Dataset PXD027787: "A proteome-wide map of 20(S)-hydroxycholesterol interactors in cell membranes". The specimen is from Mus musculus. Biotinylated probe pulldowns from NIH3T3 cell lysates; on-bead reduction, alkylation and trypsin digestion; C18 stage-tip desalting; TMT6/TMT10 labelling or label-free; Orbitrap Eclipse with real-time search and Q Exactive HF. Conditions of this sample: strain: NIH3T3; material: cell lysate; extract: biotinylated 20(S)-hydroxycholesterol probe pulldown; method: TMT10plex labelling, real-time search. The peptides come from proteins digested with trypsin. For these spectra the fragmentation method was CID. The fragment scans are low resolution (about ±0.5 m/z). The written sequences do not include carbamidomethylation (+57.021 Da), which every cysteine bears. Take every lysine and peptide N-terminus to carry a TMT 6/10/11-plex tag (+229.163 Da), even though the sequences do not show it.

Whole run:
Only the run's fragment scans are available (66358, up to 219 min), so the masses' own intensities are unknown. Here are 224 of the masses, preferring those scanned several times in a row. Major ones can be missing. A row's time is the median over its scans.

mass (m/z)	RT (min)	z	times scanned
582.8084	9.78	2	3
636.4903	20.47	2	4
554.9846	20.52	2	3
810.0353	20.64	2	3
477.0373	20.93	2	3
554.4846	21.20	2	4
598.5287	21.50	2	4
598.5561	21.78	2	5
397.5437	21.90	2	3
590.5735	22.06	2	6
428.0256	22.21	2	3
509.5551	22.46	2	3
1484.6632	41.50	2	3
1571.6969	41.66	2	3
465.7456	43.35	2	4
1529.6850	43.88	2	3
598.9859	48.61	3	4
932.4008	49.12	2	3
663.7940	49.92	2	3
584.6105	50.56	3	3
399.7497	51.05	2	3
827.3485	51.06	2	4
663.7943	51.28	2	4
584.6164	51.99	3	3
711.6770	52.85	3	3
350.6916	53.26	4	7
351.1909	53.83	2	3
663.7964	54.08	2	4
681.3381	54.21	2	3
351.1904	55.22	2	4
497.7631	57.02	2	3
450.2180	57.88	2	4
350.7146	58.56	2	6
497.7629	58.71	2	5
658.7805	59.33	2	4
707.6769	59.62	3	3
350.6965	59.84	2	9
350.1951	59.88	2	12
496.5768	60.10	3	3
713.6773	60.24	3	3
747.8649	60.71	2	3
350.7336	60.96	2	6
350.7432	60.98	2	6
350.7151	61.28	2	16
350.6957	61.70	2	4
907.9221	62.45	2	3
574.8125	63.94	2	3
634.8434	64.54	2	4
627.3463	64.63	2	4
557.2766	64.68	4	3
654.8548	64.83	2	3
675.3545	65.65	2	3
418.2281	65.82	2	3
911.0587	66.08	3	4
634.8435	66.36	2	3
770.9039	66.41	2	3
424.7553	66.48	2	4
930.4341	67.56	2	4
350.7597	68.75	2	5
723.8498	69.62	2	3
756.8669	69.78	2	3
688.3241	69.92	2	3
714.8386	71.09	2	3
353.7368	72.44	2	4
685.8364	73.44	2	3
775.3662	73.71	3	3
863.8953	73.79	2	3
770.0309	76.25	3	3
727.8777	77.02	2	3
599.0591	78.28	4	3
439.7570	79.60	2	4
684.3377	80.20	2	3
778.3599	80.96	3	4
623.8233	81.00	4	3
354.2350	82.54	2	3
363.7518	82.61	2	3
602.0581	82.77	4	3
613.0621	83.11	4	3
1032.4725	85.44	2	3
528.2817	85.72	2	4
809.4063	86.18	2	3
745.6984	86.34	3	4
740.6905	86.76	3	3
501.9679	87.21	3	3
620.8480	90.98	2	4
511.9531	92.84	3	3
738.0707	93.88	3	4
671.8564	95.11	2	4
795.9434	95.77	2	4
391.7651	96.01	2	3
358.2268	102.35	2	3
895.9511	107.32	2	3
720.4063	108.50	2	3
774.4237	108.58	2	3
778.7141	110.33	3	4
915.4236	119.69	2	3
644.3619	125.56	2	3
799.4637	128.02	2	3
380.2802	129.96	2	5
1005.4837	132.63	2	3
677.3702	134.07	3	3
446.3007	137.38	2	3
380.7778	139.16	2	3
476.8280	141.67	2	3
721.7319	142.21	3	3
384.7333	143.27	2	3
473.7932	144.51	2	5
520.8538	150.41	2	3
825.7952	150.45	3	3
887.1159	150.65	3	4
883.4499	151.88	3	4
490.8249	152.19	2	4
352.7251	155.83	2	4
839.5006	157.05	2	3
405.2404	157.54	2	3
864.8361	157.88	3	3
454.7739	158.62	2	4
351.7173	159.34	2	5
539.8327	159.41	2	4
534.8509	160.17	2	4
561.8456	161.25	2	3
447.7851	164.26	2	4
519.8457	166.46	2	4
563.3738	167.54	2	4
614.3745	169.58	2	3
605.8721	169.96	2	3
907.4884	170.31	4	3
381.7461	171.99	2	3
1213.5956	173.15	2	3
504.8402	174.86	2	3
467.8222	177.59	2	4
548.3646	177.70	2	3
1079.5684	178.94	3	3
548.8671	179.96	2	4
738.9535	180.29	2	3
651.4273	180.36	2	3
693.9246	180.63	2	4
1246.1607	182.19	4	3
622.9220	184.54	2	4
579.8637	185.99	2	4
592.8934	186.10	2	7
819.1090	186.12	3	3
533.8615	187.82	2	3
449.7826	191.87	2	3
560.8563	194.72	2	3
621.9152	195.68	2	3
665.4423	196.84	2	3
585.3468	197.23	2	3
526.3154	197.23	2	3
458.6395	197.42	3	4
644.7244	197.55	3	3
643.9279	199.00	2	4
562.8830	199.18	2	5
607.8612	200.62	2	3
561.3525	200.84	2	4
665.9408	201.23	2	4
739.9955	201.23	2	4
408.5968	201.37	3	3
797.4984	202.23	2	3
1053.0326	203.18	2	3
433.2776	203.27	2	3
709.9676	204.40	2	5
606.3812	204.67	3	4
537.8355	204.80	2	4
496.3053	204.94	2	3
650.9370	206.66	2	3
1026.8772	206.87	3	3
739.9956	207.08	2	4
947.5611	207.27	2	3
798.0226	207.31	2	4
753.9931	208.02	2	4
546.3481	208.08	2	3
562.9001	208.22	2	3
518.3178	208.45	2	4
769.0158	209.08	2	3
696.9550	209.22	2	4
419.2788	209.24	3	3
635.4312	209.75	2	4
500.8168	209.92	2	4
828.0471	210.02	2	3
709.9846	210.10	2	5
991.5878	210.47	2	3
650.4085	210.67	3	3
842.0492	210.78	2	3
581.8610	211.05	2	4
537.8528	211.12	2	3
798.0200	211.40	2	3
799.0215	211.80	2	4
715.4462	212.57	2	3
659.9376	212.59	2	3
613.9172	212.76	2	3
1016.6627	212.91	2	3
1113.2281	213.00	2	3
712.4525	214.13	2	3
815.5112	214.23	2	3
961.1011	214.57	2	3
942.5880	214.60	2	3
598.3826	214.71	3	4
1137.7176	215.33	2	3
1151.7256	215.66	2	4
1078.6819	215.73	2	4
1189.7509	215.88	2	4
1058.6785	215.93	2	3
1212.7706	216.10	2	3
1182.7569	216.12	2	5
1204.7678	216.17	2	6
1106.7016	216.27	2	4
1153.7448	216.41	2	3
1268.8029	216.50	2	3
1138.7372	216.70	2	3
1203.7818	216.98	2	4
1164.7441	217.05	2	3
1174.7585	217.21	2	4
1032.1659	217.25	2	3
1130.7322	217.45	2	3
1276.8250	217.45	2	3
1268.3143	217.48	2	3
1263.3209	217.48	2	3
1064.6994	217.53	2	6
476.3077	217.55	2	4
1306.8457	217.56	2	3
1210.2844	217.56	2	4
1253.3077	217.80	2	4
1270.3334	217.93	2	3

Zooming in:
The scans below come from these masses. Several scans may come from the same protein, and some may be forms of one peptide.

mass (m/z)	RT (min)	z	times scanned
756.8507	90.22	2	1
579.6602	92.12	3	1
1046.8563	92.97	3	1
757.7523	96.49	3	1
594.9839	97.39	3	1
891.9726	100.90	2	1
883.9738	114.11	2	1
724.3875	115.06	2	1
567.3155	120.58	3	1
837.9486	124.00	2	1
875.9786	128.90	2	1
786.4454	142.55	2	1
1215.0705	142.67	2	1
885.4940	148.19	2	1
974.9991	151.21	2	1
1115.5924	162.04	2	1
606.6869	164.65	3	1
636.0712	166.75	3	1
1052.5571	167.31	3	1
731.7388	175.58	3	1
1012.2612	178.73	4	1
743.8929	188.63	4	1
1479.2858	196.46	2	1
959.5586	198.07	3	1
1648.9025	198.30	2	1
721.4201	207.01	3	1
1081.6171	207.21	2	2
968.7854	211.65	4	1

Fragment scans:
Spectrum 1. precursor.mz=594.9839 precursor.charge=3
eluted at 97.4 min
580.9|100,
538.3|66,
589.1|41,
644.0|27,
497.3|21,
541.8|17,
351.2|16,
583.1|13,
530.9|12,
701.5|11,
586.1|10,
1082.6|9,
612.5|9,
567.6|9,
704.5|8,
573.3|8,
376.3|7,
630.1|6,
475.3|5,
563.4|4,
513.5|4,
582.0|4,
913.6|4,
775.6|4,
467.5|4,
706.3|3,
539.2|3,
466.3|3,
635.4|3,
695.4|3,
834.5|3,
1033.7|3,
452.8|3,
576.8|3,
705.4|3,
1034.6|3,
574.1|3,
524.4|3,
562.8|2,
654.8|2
Peaks accounted for: y4(2+) at 351.2; y1 at 376.3; y7-H2O(2+) at 530.9; b7(2+) at 541.8; p-H2O(3+) at 589.1; b9(2+) at 654.8; y4 at 701.5; b5 at 834.5; b7 at 1082.6
Top candidate: M[Oxidation]NTLEM[Oxidation]TPEVK (confidence 0.99)

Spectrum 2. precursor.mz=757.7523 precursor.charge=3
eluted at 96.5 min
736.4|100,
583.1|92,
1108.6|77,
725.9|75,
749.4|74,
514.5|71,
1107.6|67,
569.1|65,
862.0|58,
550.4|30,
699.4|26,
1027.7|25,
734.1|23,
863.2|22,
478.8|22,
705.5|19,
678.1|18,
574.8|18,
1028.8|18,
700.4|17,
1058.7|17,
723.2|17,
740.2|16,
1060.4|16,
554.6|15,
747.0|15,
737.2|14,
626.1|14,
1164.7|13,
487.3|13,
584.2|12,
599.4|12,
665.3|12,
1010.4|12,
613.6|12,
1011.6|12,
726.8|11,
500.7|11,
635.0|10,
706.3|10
Peaks accounted for: b5(2+) at 478.8; b6(2+) at 514.5; y4 at 550.4; y9(2+) at 554.6; b12(3+) at 574.8; b7(2+) at 583.1; y5 at 665.3; b12(2+) at 862.0; y8 at 1010.4; b6 at 1027.7; b6+i at 1028.8; y9 at 1107.6; b7 at 1164.7
Top candidate: KLGAQAHPFVVDCSQR (confidence 0.99)

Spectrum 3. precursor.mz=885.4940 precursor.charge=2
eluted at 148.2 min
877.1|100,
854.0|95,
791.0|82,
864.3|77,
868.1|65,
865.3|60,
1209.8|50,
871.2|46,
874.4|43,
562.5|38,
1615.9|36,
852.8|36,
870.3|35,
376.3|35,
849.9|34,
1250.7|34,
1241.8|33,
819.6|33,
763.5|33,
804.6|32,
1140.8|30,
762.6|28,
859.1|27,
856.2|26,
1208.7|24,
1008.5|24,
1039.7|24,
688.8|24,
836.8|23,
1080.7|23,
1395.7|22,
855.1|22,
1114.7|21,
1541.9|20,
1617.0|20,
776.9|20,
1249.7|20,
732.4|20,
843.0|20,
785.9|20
Peaks accounted for: y1 or a2 at 376.3; y2 at 562.5; b6 at 732.4; y4 at 762.6; b8 at 1008.5; b10 at 1208.7
Top candidate: SSGGLTYIAEWK (confidence 0.90)

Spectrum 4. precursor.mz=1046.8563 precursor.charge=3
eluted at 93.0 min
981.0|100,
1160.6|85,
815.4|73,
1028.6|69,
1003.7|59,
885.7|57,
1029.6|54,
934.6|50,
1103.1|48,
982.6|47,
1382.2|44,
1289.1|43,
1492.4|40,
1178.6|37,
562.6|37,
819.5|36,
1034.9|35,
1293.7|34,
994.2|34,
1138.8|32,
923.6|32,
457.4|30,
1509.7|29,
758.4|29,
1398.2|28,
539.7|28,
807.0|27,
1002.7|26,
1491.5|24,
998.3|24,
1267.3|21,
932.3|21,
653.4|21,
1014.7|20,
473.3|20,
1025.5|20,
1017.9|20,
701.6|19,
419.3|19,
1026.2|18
Peaks accounted for: b2 at 457.4; y3 at 562.6; b11(2+) at 758.4; b12(2+) at 815.4; y5 at 819.5; b4 at 885.7; b14(2+) at 923.6; y6 at 934.6; b15(2+) at 981.0; b5 at 982.6; b17(2+) at 1103.1; b7 at 1138.8; b18(2+) at 1160.6; y8 at 1178.6; b20(2+) at 1289.1; y9 at 1293.7; b22(2+) at 1382.2; y22(2+) at 1398.2; y11 at 1509.7
Top candidate: NLAKPGVTSTSDSEDEDDQEGEK (confidence 0.99)

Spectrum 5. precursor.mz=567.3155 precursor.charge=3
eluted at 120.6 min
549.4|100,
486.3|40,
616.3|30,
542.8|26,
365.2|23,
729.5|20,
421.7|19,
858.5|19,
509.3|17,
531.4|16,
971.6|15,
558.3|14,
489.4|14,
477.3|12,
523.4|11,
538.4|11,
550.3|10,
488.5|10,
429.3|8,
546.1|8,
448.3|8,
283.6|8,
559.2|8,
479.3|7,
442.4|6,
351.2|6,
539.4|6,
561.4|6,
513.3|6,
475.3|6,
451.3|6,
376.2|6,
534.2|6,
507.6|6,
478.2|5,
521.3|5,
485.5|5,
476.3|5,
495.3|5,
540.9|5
Peaks accounted for: b3(2+) at 283.6; y7(2+) or b4(2+) at 365.2; b2 at 429.3; b6-H2O(2+) or y9-H2O(2+) at 477.3; y9(2+) or b6(2+) at 486.3; y4 at 488.5; a3 at 538.4; b7(2+) at 542.8; b3-NH3 at 549.4; b3-NH3+i at 550.3; y6 at 616.3; y7 or b4 at 729.5; y8 at 858.5; y9 or b6 at 971.6
Top candidate: AQHYLELGAEIAR (confidence 0.99)

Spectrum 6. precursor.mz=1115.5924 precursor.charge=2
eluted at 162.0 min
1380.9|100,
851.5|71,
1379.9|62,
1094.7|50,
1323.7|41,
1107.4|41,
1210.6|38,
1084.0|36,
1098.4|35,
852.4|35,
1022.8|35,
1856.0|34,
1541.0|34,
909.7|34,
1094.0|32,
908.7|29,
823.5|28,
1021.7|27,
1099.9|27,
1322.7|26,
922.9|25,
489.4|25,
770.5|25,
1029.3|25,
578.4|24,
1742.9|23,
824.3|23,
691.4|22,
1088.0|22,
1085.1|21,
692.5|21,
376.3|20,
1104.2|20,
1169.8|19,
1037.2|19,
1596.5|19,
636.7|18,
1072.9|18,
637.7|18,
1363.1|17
Peaks accounted for: y1 at 376.3; y2 at 489.4; b3 at 578.4; y3 at 636.7; b4 at 691.4; y11(2+) at 770.5; a5 at 823.5; b5 at 851.5; b5+i at 852.4; y6 at 908.7; y7 at 1021.7; b9 at 1322.7; y10 at 1379.9
Top candidate: TSCLCPNFINTGFIK (confidence 0.99)

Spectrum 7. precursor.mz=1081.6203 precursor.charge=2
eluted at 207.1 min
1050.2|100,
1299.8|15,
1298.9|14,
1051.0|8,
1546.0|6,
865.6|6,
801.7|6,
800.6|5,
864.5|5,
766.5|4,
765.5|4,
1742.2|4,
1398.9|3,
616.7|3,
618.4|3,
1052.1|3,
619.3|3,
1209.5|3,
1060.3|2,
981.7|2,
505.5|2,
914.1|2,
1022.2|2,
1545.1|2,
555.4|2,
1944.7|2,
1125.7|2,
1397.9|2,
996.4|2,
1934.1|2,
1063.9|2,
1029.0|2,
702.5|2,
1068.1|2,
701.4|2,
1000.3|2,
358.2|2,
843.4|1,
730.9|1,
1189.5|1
Peaks accounted for: b2 at 505.5; b3 at 618.4; b4 at 765.5; b5 at 864.5; y12 at 1298.9; b12 at 1546.0
Top candidate: QM[Oxidation]IFVPSSIALLTVLER (confidence 0.90)

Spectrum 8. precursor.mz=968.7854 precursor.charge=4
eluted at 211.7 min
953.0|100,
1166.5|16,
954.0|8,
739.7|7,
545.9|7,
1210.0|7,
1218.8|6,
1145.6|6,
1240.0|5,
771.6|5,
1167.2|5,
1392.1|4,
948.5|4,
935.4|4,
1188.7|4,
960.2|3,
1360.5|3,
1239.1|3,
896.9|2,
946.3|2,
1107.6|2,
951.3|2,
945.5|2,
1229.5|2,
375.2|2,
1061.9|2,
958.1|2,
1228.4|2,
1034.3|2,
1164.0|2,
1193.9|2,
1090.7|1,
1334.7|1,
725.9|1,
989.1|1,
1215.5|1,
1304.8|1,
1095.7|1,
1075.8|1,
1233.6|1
Peaks accounted for: y8(2+) at 545.9; b9(2+) at 771.6; y20(3+) at 896.9; y15(2+) at 960.2; b15(2+) at 1107.6; y19(2+) or b8-H2O at 1166.5; y9-NH3 at 1188.7; b20(2+) at 1392.1
Top candidate: M[Oxidation]ANQFALYKPVTDLFLQLVDSGKVDEAR (confidence 0.99)

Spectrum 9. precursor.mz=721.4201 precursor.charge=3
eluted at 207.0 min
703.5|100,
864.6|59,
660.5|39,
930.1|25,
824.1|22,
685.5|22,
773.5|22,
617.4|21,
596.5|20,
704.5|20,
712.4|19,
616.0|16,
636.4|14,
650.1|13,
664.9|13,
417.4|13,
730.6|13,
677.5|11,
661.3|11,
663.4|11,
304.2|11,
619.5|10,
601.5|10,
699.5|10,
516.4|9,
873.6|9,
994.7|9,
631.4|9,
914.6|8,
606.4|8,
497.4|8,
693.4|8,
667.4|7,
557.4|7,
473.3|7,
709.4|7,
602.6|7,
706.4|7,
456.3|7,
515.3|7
Peaks accounted for: y2 at 304.2; y3 at 417.4; y4 at 516.4; y11(2+) or b3-NH3 at 601.5; b9-H2O(2+) at 616.0; y5 at 617.4; y12(2+) at 650.1; b10(2+) at 660.5; y13(2+) at 699.5; y6 at 730.6; b13(2+) at 824.1; b5 at 864.6; b14(2+) at 873.6; y8 at 914.6; b15(2+) at 930.1; b16(2+) at 994.7
Top candidate: QM[Oxidation]IFVPSSIALLTVLER (confidence 0.99)

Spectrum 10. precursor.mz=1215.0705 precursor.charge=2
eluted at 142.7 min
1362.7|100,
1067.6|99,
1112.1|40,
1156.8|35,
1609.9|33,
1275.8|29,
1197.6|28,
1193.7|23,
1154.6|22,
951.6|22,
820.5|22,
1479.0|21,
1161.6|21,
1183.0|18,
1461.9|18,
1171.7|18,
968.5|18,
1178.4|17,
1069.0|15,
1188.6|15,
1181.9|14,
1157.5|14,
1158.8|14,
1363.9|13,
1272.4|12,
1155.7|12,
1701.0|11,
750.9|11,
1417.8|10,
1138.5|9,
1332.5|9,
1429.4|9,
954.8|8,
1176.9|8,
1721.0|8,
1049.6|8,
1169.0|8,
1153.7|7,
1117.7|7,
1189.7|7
Peaks accounted for: y7 at 820.5; y8 at 951.6; b7 at 968.5; b8-H2O at 1049.6; b8 at 1067.6; b9 at 1154.6; b9+i at 1155.7; y10-NH3 at 1161.6; y11 at 1275.8; y12 at 1362.7; y12+i at 1363.9; y13 at 1461.9; b12 at 1479.0; b13 at 1609.9
Top candidate: STGCDFAVSPNLMPM[Oxidation]QQIST (confidence 0.90)

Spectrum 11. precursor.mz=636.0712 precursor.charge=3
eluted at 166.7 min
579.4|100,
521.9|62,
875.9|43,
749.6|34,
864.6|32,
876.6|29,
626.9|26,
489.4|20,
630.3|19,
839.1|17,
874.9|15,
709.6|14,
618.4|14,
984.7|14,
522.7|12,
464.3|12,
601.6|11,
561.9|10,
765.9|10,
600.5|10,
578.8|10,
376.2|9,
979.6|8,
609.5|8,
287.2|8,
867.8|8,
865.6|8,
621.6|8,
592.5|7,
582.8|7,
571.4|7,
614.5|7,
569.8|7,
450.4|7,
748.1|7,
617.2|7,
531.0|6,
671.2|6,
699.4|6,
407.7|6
Peaks accounted for: y1 at 376.2; b3(2+) at 407.7; b4(2+) at 464.3; y2 at 489.4; b5(2+) or y9(3+) at 521.9; b6(2+) at 579.4; y3-H2O at 618.4; b7-H2O(2+) at 626.9; p-H2O(3+) at 630.3; b8(2+) at 709.6; y4 at 749.6; b9(2+) at 765.9; y5 at 864.6; y5+i at 865.6; y6 at 979.6
Top candidate: NLKLDDLFLK (confidence 0.99)

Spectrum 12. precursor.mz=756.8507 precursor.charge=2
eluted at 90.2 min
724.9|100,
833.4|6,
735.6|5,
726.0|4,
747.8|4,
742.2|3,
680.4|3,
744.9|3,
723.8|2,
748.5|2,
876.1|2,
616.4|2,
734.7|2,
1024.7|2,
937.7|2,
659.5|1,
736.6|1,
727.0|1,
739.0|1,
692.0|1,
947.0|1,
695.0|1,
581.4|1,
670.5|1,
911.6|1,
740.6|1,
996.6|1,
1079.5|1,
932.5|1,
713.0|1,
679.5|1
Peaks accounted for: b4 at 680.4; p-H2O(2+) at 747.8; y7 at 833.4
Top candidate: GM[Oxidation]FVPSCPGCR (confidence 0.90)

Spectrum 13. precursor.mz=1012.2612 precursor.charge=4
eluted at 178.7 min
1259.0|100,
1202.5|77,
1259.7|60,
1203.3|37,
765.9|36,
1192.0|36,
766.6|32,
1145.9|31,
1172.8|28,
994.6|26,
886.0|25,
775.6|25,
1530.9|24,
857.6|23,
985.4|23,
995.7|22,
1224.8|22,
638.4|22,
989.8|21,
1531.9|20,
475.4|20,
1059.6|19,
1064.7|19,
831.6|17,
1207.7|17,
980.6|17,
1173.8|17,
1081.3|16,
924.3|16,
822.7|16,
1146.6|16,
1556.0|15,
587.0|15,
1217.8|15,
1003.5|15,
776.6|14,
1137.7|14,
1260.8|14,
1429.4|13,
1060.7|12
Peaks accounted for: y2 at 475.4; y8(2+) at 587.0; y3 at 638.4; y11(2+) at 765.9; y4 at 775.6; y4+i at 776.6; y12(2+) at 822.7; b6 at 857.6; b14(2+) at 924.3; b8 at 1059.6; b8+i at 1060.7; b16(2+) at 1081.3; b17(2+) at 1145.9; y8 at 1172.8; y8+i at 1173.8; b18(2+) at 1202.5; y18(2+) at 1217.8; b19(2+) at 1259.0; y11 at 1530.9; y11+i at 1531.9; b11 at 1556.0
Top candidate: AALEQDMAFWYGPHWQEIIPCTPATQHYVK (confidence 0.90)

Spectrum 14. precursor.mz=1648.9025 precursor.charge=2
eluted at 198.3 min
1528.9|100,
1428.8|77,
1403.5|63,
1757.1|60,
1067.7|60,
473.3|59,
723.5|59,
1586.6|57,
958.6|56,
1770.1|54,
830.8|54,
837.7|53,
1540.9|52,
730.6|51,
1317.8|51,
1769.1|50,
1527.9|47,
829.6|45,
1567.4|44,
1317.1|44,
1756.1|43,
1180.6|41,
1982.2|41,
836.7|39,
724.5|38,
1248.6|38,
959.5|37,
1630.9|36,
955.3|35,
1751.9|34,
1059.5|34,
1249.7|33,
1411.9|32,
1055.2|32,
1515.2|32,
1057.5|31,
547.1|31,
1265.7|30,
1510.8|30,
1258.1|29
Peaks accounted for: y2 at 473.3; y4 at 723.5; b6 at 730.6; b7 at 829.6; y5 at 836.7; b8 at 958.6; b8+i at 959.5; y17(2+) at 1055.2; b9 at 1057.5; y9 at 1248.6; y9+i at 1249.7; b25(2+) at 1411.9; b12 at 1428.8; b13-NH3 at 1510.8; b13 at 1527.9; b15 at 1756.1
Top candidate: AAGTTVVEVEEIVDIGSFAPEDIHIPK via the M+2 peak (confidence 0.90)

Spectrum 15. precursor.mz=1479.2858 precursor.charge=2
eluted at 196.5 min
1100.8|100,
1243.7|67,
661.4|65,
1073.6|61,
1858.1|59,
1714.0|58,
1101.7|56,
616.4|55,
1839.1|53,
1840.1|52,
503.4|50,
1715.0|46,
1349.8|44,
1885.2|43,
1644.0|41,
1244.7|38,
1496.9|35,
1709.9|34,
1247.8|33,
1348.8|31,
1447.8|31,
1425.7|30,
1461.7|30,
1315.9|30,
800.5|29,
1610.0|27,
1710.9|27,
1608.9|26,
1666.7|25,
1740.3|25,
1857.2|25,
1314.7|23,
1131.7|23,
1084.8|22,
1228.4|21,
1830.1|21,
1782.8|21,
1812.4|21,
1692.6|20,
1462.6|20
Peaks accounted for: b3 at 503.4; b4 at 616.4; y4 at 661.4; b6 at 800.5; b9 at 1073.6; y8 at 1100.8; y8+i at 1101.7; b11 at 1243.7; b11+i at 1244.7; y9 at 1247.8; b12 at 1314.7; y10 at 1348.8; b13 at 1461.7; b13+i at 1462.6; b14 at 1608.9; b14+i at 1610.0; b15 at 1709.9; b15+i at 1710.9; y13 at 1714.0; y13+i at 1715.0; b16-H2O at 1839.1; b16-H2O+i at 1840.1; b16 at 1857.2
Top candidate: AMALPSSGEGLAFFTFPNIDSPTK via the M+1 peak (confidence 0.75); else AMALPSSGEGLAFFTFPN[Deamidated]IDSPTK (confidence 0.15)
Deamidation and a 13C precursor both add about 1 Da.

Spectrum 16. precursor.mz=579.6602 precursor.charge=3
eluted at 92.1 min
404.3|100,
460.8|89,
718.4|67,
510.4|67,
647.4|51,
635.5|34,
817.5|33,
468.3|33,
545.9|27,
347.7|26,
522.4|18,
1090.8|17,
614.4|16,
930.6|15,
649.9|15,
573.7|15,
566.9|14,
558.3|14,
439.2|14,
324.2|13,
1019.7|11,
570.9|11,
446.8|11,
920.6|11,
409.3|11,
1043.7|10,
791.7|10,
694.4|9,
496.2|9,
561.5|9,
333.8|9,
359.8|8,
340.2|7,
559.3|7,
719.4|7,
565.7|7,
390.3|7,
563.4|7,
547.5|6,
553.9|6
Peaks accounted for: y5(2+) at 324.2; b4(2+) at 347.7; y6(2+) at 359.8; b5(2+) at 404.3; y7(2+) at 409.3; y3 at 439.2; b6(2+) at 460.8; b2 at 468.3; y4 or b7(2+) at 510.4; y9(2+) at 522.4; b8(2+) at 545.9; b3-H2O at 547.5; p-H2O(3+) at 573.7; b9(2+) at 614.4; y11(2+) at 635.5; y5 at 647.4; b10(2+) at 649.9; b4 at 694.4; y6 at 718.4; y6+i at 719.4; y7 at 817.5; b6 at 920.6; y8 at 930.6; b7 at 1019.7; y9 at 1043.7; b8 at 1090.8
Top candidate: THPELLVAHAYTR (confidence 0.99)

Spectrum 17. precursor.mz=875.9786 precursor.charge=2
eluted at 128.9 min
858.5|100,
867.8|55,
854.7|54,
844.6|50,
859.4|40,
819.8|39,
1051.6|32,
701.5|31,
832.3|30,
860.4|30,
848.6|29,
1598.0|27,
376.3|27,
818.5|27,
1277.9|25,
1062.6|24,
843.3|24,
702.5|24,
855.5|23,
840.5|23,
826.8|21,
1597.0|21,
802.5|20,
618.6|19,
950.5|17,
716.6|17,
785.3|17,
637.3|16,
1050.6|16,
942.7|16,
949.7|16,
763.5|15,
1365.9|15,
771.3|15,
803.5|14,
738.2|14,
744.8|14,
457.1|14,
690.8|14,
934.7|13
Relative to scan 1, this peptide measures about 31.99 Da lighter. Recurring here: scan 1's y1 and y4. Shifted by that mass: that scan's b7 to 1050.6.
Peaks accounted for: y1 at 376.3; y4 at 701.5; y5 at 802.5; b5 at 818.5; b7 at 1050.6; y7 at 1062.6
Top candidate: MNTLEMTPEVK (confidence 0.98)

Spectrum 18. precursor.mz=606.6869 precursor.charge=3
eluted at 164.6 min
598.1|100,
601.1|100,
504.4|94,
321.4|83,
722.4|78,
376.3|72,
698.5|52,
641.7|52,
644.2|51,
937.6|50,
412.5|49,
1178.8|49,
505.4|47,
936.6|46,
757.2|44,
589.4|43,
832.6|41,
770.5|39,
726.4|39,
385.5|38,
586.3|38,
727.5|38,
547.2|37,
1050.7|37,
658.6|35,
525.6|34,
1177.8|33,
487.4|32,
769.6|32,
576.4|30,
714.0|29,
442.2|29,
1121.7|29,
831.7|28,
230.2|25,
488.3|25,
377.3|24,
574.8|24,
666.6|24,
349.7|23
Peaks accounted for: y3(2+) at 321.4; y4(2+) at 349.7; y1 at 376.3; y1+i at 377.3; y5(2+) at 385.5; y6(2+) at 442.2; y2 at 504.4; b6(2+) at 525.6; y8(2+) at 547.2; b8(2+) at 589.4; p-H2O(3+) at 601.1; y4 at 698.5; b3 at 726.4; y5 at 769.6; b5 at 936.6; b8 at 1177.8
Top candidate: YFWPLLAGHQK (confidence 0.99)

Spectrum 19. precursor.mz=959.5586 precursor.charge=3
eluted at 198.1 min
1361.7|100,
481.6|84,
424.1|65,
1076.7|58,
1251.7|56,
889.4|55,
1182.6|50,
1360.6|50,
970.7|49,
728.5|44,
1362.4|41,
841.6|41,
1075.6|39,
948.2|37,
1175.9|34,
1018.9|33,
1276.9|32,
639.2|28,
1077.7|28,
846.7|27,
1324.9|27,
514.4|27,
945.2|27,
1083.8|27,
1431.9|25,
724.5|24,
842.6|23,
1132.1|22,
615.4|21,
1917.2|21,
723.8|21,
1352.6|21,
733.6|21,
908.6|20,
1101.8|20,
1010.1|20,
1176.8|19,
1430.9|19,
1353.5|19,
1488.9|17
Peaks accounted for: y3(2+) at 424.1; y4(2+) at 481.6; b3 at 514.4; b4 at 615.4; y7(2+) at 639.2; y9(2+) at 723.8; b5 at 728.5; y2 at 733.6; b6 at 841.6; b6+i at 842.6; y3 at 846.7; y12-H2O(2+) at 945.2; b7 at 970.7; y13(2+) at 1018.9; y5 at 1076.7; y5+i at 1077.7; b8 at 1083.8; y15(2+) at 1132.1; y6 at 1175.9; y6+i at 1176.8; y16(2+) at 1182.6; y7 at 1276.9; b10 at 1430.9
Top candidate: NGLTLIELW[Dioxidation]EGLTVDDIKK (confidence 0.85)

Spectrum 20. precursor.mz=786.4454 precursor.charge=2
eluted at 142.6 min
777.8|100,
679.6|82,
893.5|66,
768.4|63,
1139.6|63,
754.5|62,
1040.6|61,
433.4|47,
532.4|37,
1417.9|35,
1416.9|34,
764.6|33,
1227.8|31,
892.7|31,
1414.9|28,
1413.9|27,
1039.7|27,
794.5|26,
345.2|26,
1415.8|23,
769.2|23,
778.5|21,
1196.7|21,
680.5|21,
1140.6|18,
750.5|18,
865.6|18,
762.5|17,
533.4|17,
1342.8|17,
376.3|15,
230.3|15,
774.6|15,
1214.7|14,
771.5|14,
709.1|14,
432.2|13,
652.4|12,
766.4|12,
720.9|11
Peaks accounted for: b1 at 345.2; y1 at 376.3; b2 at 432.2; y2 at 433.4; y3 at 532.4; b3 at 533.4; a4 at 652.4; y4 at 679.6; a5 at 766.4; p-H2O(2+) at 777.8; b5 at 794.5; a6 at 865.6; y6 at 892.7; b6 at 893.5; y7 at 1039.7; b7 at 1040.6; b8 at 1139.6; b9 at 1196.7; y9 at 1227.8
Top candidate: DSTFNVFVGK (confidence 0.99)

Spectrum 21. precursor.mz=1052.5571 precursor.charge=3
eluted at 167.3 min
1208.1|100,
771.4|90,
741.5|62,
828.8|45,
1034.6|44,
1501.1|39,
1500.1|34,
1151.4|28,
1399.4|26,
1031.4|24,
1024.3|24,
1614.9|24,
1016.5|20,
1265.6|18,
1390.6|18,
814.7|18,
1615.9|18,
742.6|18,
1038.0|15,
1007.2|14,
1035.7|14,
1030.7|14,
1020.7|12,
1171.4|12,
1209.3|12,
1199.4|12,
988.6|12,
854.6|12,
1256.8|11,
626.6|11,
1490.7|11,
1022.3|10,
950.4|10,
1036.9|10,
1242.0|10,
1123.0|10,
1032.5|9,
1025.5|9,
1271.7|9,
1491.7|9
Peaks accounted for: b4 at 626.6; b5 at 741.5; b5+i at 742.6; y11(2+) at 771.4; y5 at 814.7; y12(2+) at 828.8; b6 at 854.6; y8-H2O or y17(2+) at 1123.0; y19-H2O(2+) at 1199.4; y19(2+) at 1208.1; y9 at 1242.0; b10 at 1256.8; y20(2+) at 1265.6; y23-H2O(2+) or b23(2+) at 1390.6; y23(2+) at 1399.4; b12 at 1501.1
Top candidate: EGPIDLGACNQ[Deamidated]DDWITAVRPVIEK (confidence 0.20); else EGPIDLGACN[Deamidated]QDDWITAVRPVIEK (confidence 0.15)
The fragments leave the site open.

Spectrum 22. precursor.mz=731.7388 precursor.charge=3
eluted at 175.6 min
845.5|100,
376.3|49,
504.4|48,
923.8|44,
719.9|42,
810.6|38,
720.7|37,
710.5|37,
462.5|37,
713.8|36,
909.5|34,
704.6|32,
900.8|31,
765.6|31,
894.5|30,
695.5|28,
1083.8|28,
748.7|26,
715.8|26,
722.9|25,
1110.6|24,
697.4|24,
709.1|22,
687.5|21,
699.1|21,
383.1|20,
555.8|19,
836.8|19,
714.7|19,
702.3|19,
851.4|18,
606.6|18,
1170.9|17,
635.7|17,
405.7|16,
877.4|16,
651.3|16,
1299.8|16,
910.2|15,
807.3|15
Peaks accounted for: y1 at 376.3; b6(2+) at 462.5; y2 at 504.4; y7(2+) at 555.8; y8(2+) at 635.7; y3 at 651.3; b4 at 697.4; y4 at 765.6; b5 at 810.6; b12-H2O(2+) at 836.8; b12(2+) at 845.5; y5-NH3 at 877.4; y5 at 894.5; b13-H2O(2+) at 900.8; b13(2+) at 909.5; b6 at 923.8; b7 at 1083.8; y7 at 1110.6; b8 at 1170.9; b9 at 1299.8
Top candidate: QLLLLLCSEENM[Oxidation]QK (confidence 0.99)

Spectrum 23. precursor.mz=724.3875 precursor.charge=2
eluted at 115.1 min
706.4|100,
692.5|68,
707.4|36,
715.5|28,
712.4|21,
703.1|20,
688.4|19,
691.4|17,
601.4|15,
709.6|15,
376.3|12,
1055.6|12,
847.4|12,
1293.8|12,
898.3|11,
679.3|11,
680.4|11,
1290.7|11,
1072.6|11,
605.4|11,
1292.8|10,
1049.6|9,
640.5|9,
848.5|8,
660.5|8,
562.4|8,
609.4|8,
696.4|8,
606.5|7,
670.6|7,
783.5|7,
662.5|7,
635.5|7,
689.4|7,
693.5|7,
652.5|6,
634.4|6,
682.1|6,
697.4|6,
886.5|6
Peaks accounted for: y1 at 376.3; y3 at 562.4; b3 at 640.5; y4-NH3 at 692.5; y4-NH3+i at 693.5; y4 at 709.6; p-H2O(2+) at 715.5; b5 at 886.5; y7 at 1055.6; b7 at 1072.6
Top candidate: YSCVFGEK (confidence 0.98)

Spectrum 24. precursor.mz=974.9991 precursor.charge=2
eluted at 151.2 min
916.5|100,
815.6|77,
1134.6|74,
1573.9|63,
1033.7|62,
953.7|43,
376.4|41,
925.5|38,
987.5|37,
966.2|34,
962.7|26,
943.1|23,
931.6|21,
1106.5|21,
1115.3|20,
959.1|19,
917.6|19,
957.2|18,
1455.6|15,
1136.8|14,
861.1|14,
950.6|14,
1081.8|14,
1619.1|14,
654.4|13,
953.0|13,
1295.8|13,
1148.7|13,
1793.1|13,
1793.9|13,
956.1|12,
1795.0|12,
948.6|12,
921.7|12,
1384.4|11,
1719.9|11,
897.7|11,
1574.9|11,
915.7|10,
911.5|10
Peaks accounted for: y1 at 376.4; b3 at 654.4; y5 at 815.6; b5 at 916.5; b5+i at 917.6; y6 at 962.7; p-H2O(2+) at 966.2; b6 at 987.5; y7 at 1033.7; b7 at 1134.6; y8 at 1148.7; y9 at 1295.8; b11 at 1573.9; b11+i at 1574.9
Top candidate: TYCFDAFPNIDK (confidence 0.99)

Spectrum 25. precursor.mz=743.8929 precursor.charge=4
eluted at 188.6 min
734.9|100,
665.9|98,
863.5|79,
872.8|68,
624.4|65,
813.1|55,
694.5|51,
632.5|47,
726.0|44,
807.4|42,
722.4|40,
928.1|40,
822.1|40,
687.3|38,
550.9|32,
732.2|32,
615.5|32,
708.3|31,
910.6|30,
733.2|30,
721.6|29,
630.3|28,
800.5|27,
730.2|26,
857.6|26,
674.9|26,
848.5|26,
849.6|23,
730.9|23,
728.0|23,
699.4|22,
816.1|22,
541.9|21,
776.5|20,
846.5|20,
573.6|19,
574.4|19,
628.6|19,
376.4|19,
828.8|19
Peaks accounted for: y1 at 376.4; y8(2+) at 550.9; y9(2+) at 624.4; b4 at 632.5; b12(2+) at 665.9; y10(2+) at 674.9; y5 at 776.5; b14(2+) at 813.1; y12(2+) at 822.1; y13(2+) at 857.6; b15(2+) at 863.5; b16-H2O(2+) at 928.1
Top candidate: AM[Oxidation]ALPSSGEGLAFFTFPNIDSPTK (confidence 0.90)

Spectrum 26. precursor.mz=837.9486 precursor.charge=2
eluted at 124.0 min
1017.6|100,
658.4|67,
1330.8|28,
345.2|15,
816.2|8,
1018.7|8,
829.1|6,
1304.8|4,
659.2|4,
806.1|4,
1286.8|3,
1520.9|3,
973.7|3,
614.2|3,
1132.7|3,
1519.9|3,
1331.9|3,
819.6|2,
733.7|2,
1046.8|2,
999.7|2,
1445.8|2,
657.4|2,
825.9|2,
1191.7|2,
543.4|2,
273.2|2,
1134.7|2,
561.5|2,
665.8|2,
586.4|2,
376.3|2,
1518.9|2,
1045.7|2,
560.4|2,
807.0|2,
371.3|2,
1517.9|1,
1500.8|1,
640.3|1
Peaks accounted for: b1 at 345.2; b3 at 543.4; b4 at 658.4; b4+i at 659.2; y7 at 819.6; p-H2O(2+) at 829.1; y9-H2O at 999.7; y9 at 1017.6; y9+i at 1018.7; y10 at 1132.7; b9 at 1191.7; b10-H2O at 1286.8; b10 at 1304.8; y12 at 1330.8; y12+i at 1331.9; b12 at 1500.8
Top candidate: DPTDPTFTSLPVR (confidence 0.99)

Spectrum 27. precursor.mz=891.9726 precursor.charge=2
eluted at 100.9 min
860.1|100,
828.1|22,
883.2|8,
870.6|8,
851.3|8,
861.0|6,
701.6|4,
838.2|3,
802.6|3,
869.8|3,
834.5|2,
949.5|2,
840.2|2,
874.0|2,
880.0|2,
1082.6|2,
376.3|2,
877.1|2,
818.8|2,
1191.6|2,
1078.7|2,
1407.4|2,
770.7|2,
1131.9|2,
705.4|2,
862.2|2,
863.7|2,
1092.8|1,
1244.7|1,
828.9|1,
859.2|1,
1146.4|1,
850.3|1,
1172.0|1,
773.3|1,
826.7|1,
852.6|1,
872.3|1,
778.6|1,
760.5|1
Peaks accounted for: y4 at 701.6; y5 at 802.6; b5 at 834.5; p-H2O(2+) at 883.2; y6 at 949.5
Top candidate: M[Oxidation]NTLEM[Oxidation]TPEVK (confidence 0.90)

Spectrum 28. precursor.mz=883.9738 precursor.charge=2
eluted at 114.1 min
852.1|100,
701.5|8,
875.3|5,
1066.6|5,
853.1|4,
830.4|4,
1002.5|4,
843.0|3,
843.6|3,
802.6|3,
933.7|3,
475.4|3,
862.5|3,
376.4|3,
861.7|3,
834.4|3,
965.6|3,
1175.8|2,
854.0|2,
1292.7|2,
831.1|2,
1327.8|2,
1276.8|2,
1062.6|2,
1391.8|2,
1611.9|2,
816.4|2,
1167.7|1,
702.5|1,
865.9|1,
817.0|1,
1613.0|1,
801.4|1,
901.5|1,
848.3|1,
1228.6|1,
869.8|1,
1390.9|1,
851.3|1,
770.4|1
Compared with scan 1, this peptide measures about 16.00 Da lighter. The peaks in common include that scan's b5, y1 and y4. Shifted by that mass: scan 1's b7 to 1066.6.
Peaks accounted for: y1 at 376.4; y2 at 475.4; y4 at 701.5; y4+i at 702.5; y5 at 802.6; b5 at 834.4; y6 at 933.7; b6 at 965.6; b7 at 1066.6; y8 at 1175.8; b9 at 1292.7; b10 at 1391.8
Top candidate: M[Oxidation]NTLEMTPEVK (confidence 0.99)

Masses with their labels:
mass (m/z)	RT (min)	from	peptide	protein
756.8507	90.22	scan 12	GM[Oxidation]FVPSCPGCR	Slc11a2
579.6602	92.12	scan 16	THPELLVAHAYTR	Hmox1
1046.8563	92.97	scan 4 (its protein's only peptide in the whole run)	NLAKPGVTSTSDSEDEDDQEGEK	Psip1 (rests on one peptide)
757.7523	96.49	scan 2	KLGAQAHPFVVDCSQR	Hsd17b11
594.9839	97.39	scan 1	M[Oxidation]NTLEM[Oxidation]TPEVK	Hmox1
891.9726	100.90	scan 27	M[Oxidation]NTLEM[Oxidation]TPEVK	Hmox1
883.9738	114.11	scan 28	M[Oxidation]NTLEMTPEVK	Hmox1
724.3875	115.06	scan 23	YSCVFGEK	Emb
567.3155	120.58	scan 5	AQHYLELGAEIAR	Man1a1
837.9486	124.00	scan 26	DPTDPTFTSLPVR	Emb
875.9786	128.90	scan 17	MNTLEMTPEVK	Hmox1
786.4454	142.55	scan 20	DSTFNVFVGK	Fkbp9
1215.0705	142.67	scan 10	STGCDFAVSPNLMPM[Oxidation]QQIST	Oxct1
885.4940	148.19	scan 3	SSGGLTYIAEWK	Man1a1
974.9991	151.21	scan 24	TYCFDAFPNIDK	Abhd17b
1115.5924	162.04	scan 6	TSCLCPNFINTGFIK	Hsd17b11
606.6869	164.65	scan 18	YFWPLLAGHQK	Lrpprc
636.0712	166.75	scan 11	NLKLDDLFLK	Lrpprc
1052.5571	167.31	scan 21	EGPIDLGACNQ[Deamidated]DDWITAVRPVIEK (only a guess)	Uchl5, if the peptide is right
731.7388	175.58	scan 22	QLLLLLCSEENM[Oxidation]QK	Lrpprc
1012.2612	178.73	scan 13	AALEQDMAFWYGPHWQEIIPCTPATQHYVK	Hmox1
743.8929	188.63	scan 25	AM[Oxidation]ALPSSGEGLAFFTFPNIDSPTK	Hmox1
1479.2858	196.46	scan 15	AMALPSSGEGLAFFTFPNIDSPTK via the M+1 peak (uncertain)	Hmox1
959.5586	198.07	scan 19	NGLTLIELW[Dioxidation]EGLTVDDIKK	Oxct1
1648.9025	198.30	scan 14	AAGTTVVEVEEIVDIGSFAPEDIHIPK via the M+2 peak	Oxct1
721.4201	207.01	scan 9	QM[Oxidation]IFVPSSIALLTVLER	Hsd17b11
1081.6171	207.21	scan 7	QM[Oxidation]IFVPSSIALLTVLER	Hsd17b11
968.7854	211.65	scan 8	M[Oxidation]ANQFALYKPVTDLFLQLVDSGKVDEAR	Lrpprc

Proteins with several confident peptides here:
- Scans 1, 13, 15, 16, 17, 25, 27 and 28: 4 peptides of Heme oxygenase 1 (Hmox1, P14901). These scans cover residues 87-116, 124-136, 154-177 and 186-196 of its 289 residues.
- Scans 2, 6, 7 and 9: 3 peptides of Estradiol 17-beta-dehydrogenase 11 (Hsd17b11, Q9EQ06). These scans cover residues 82-97, 213-227 and 255-271 of its 298 residues.
- Scans 3 and 5: 2 peptides of Mannosyl-oligosaccharide 1,2-alpha-mannosidase IA (Man1a1, P45700). These scans cover residues 454-465 and 496-508 of its 655 residues.
- Scans 8, 11, 18 and 22: 4 peptides of Leucine-rich PPR motif-containing protein, mitochondrial (Lrpprc, Q6PB66). These scans cover residues 440-450, 683-696, 1242-1269 and 1346-1355 of its 1392 residues.
- Scans 10, 14 and 19: 3 peptides of Succinyl-CoA:3-ketoacid coenzyme A transferase 1, mitochondrial (Oxct1, Q9D0K2). These scans cover residues 237-263 and 482-520 of its 520 residues.
- Scans 23 and 26: 2 peptides of Embigin (Emb, P21995). These scans cover residues 34-46 and 143-150 of its 330 residues.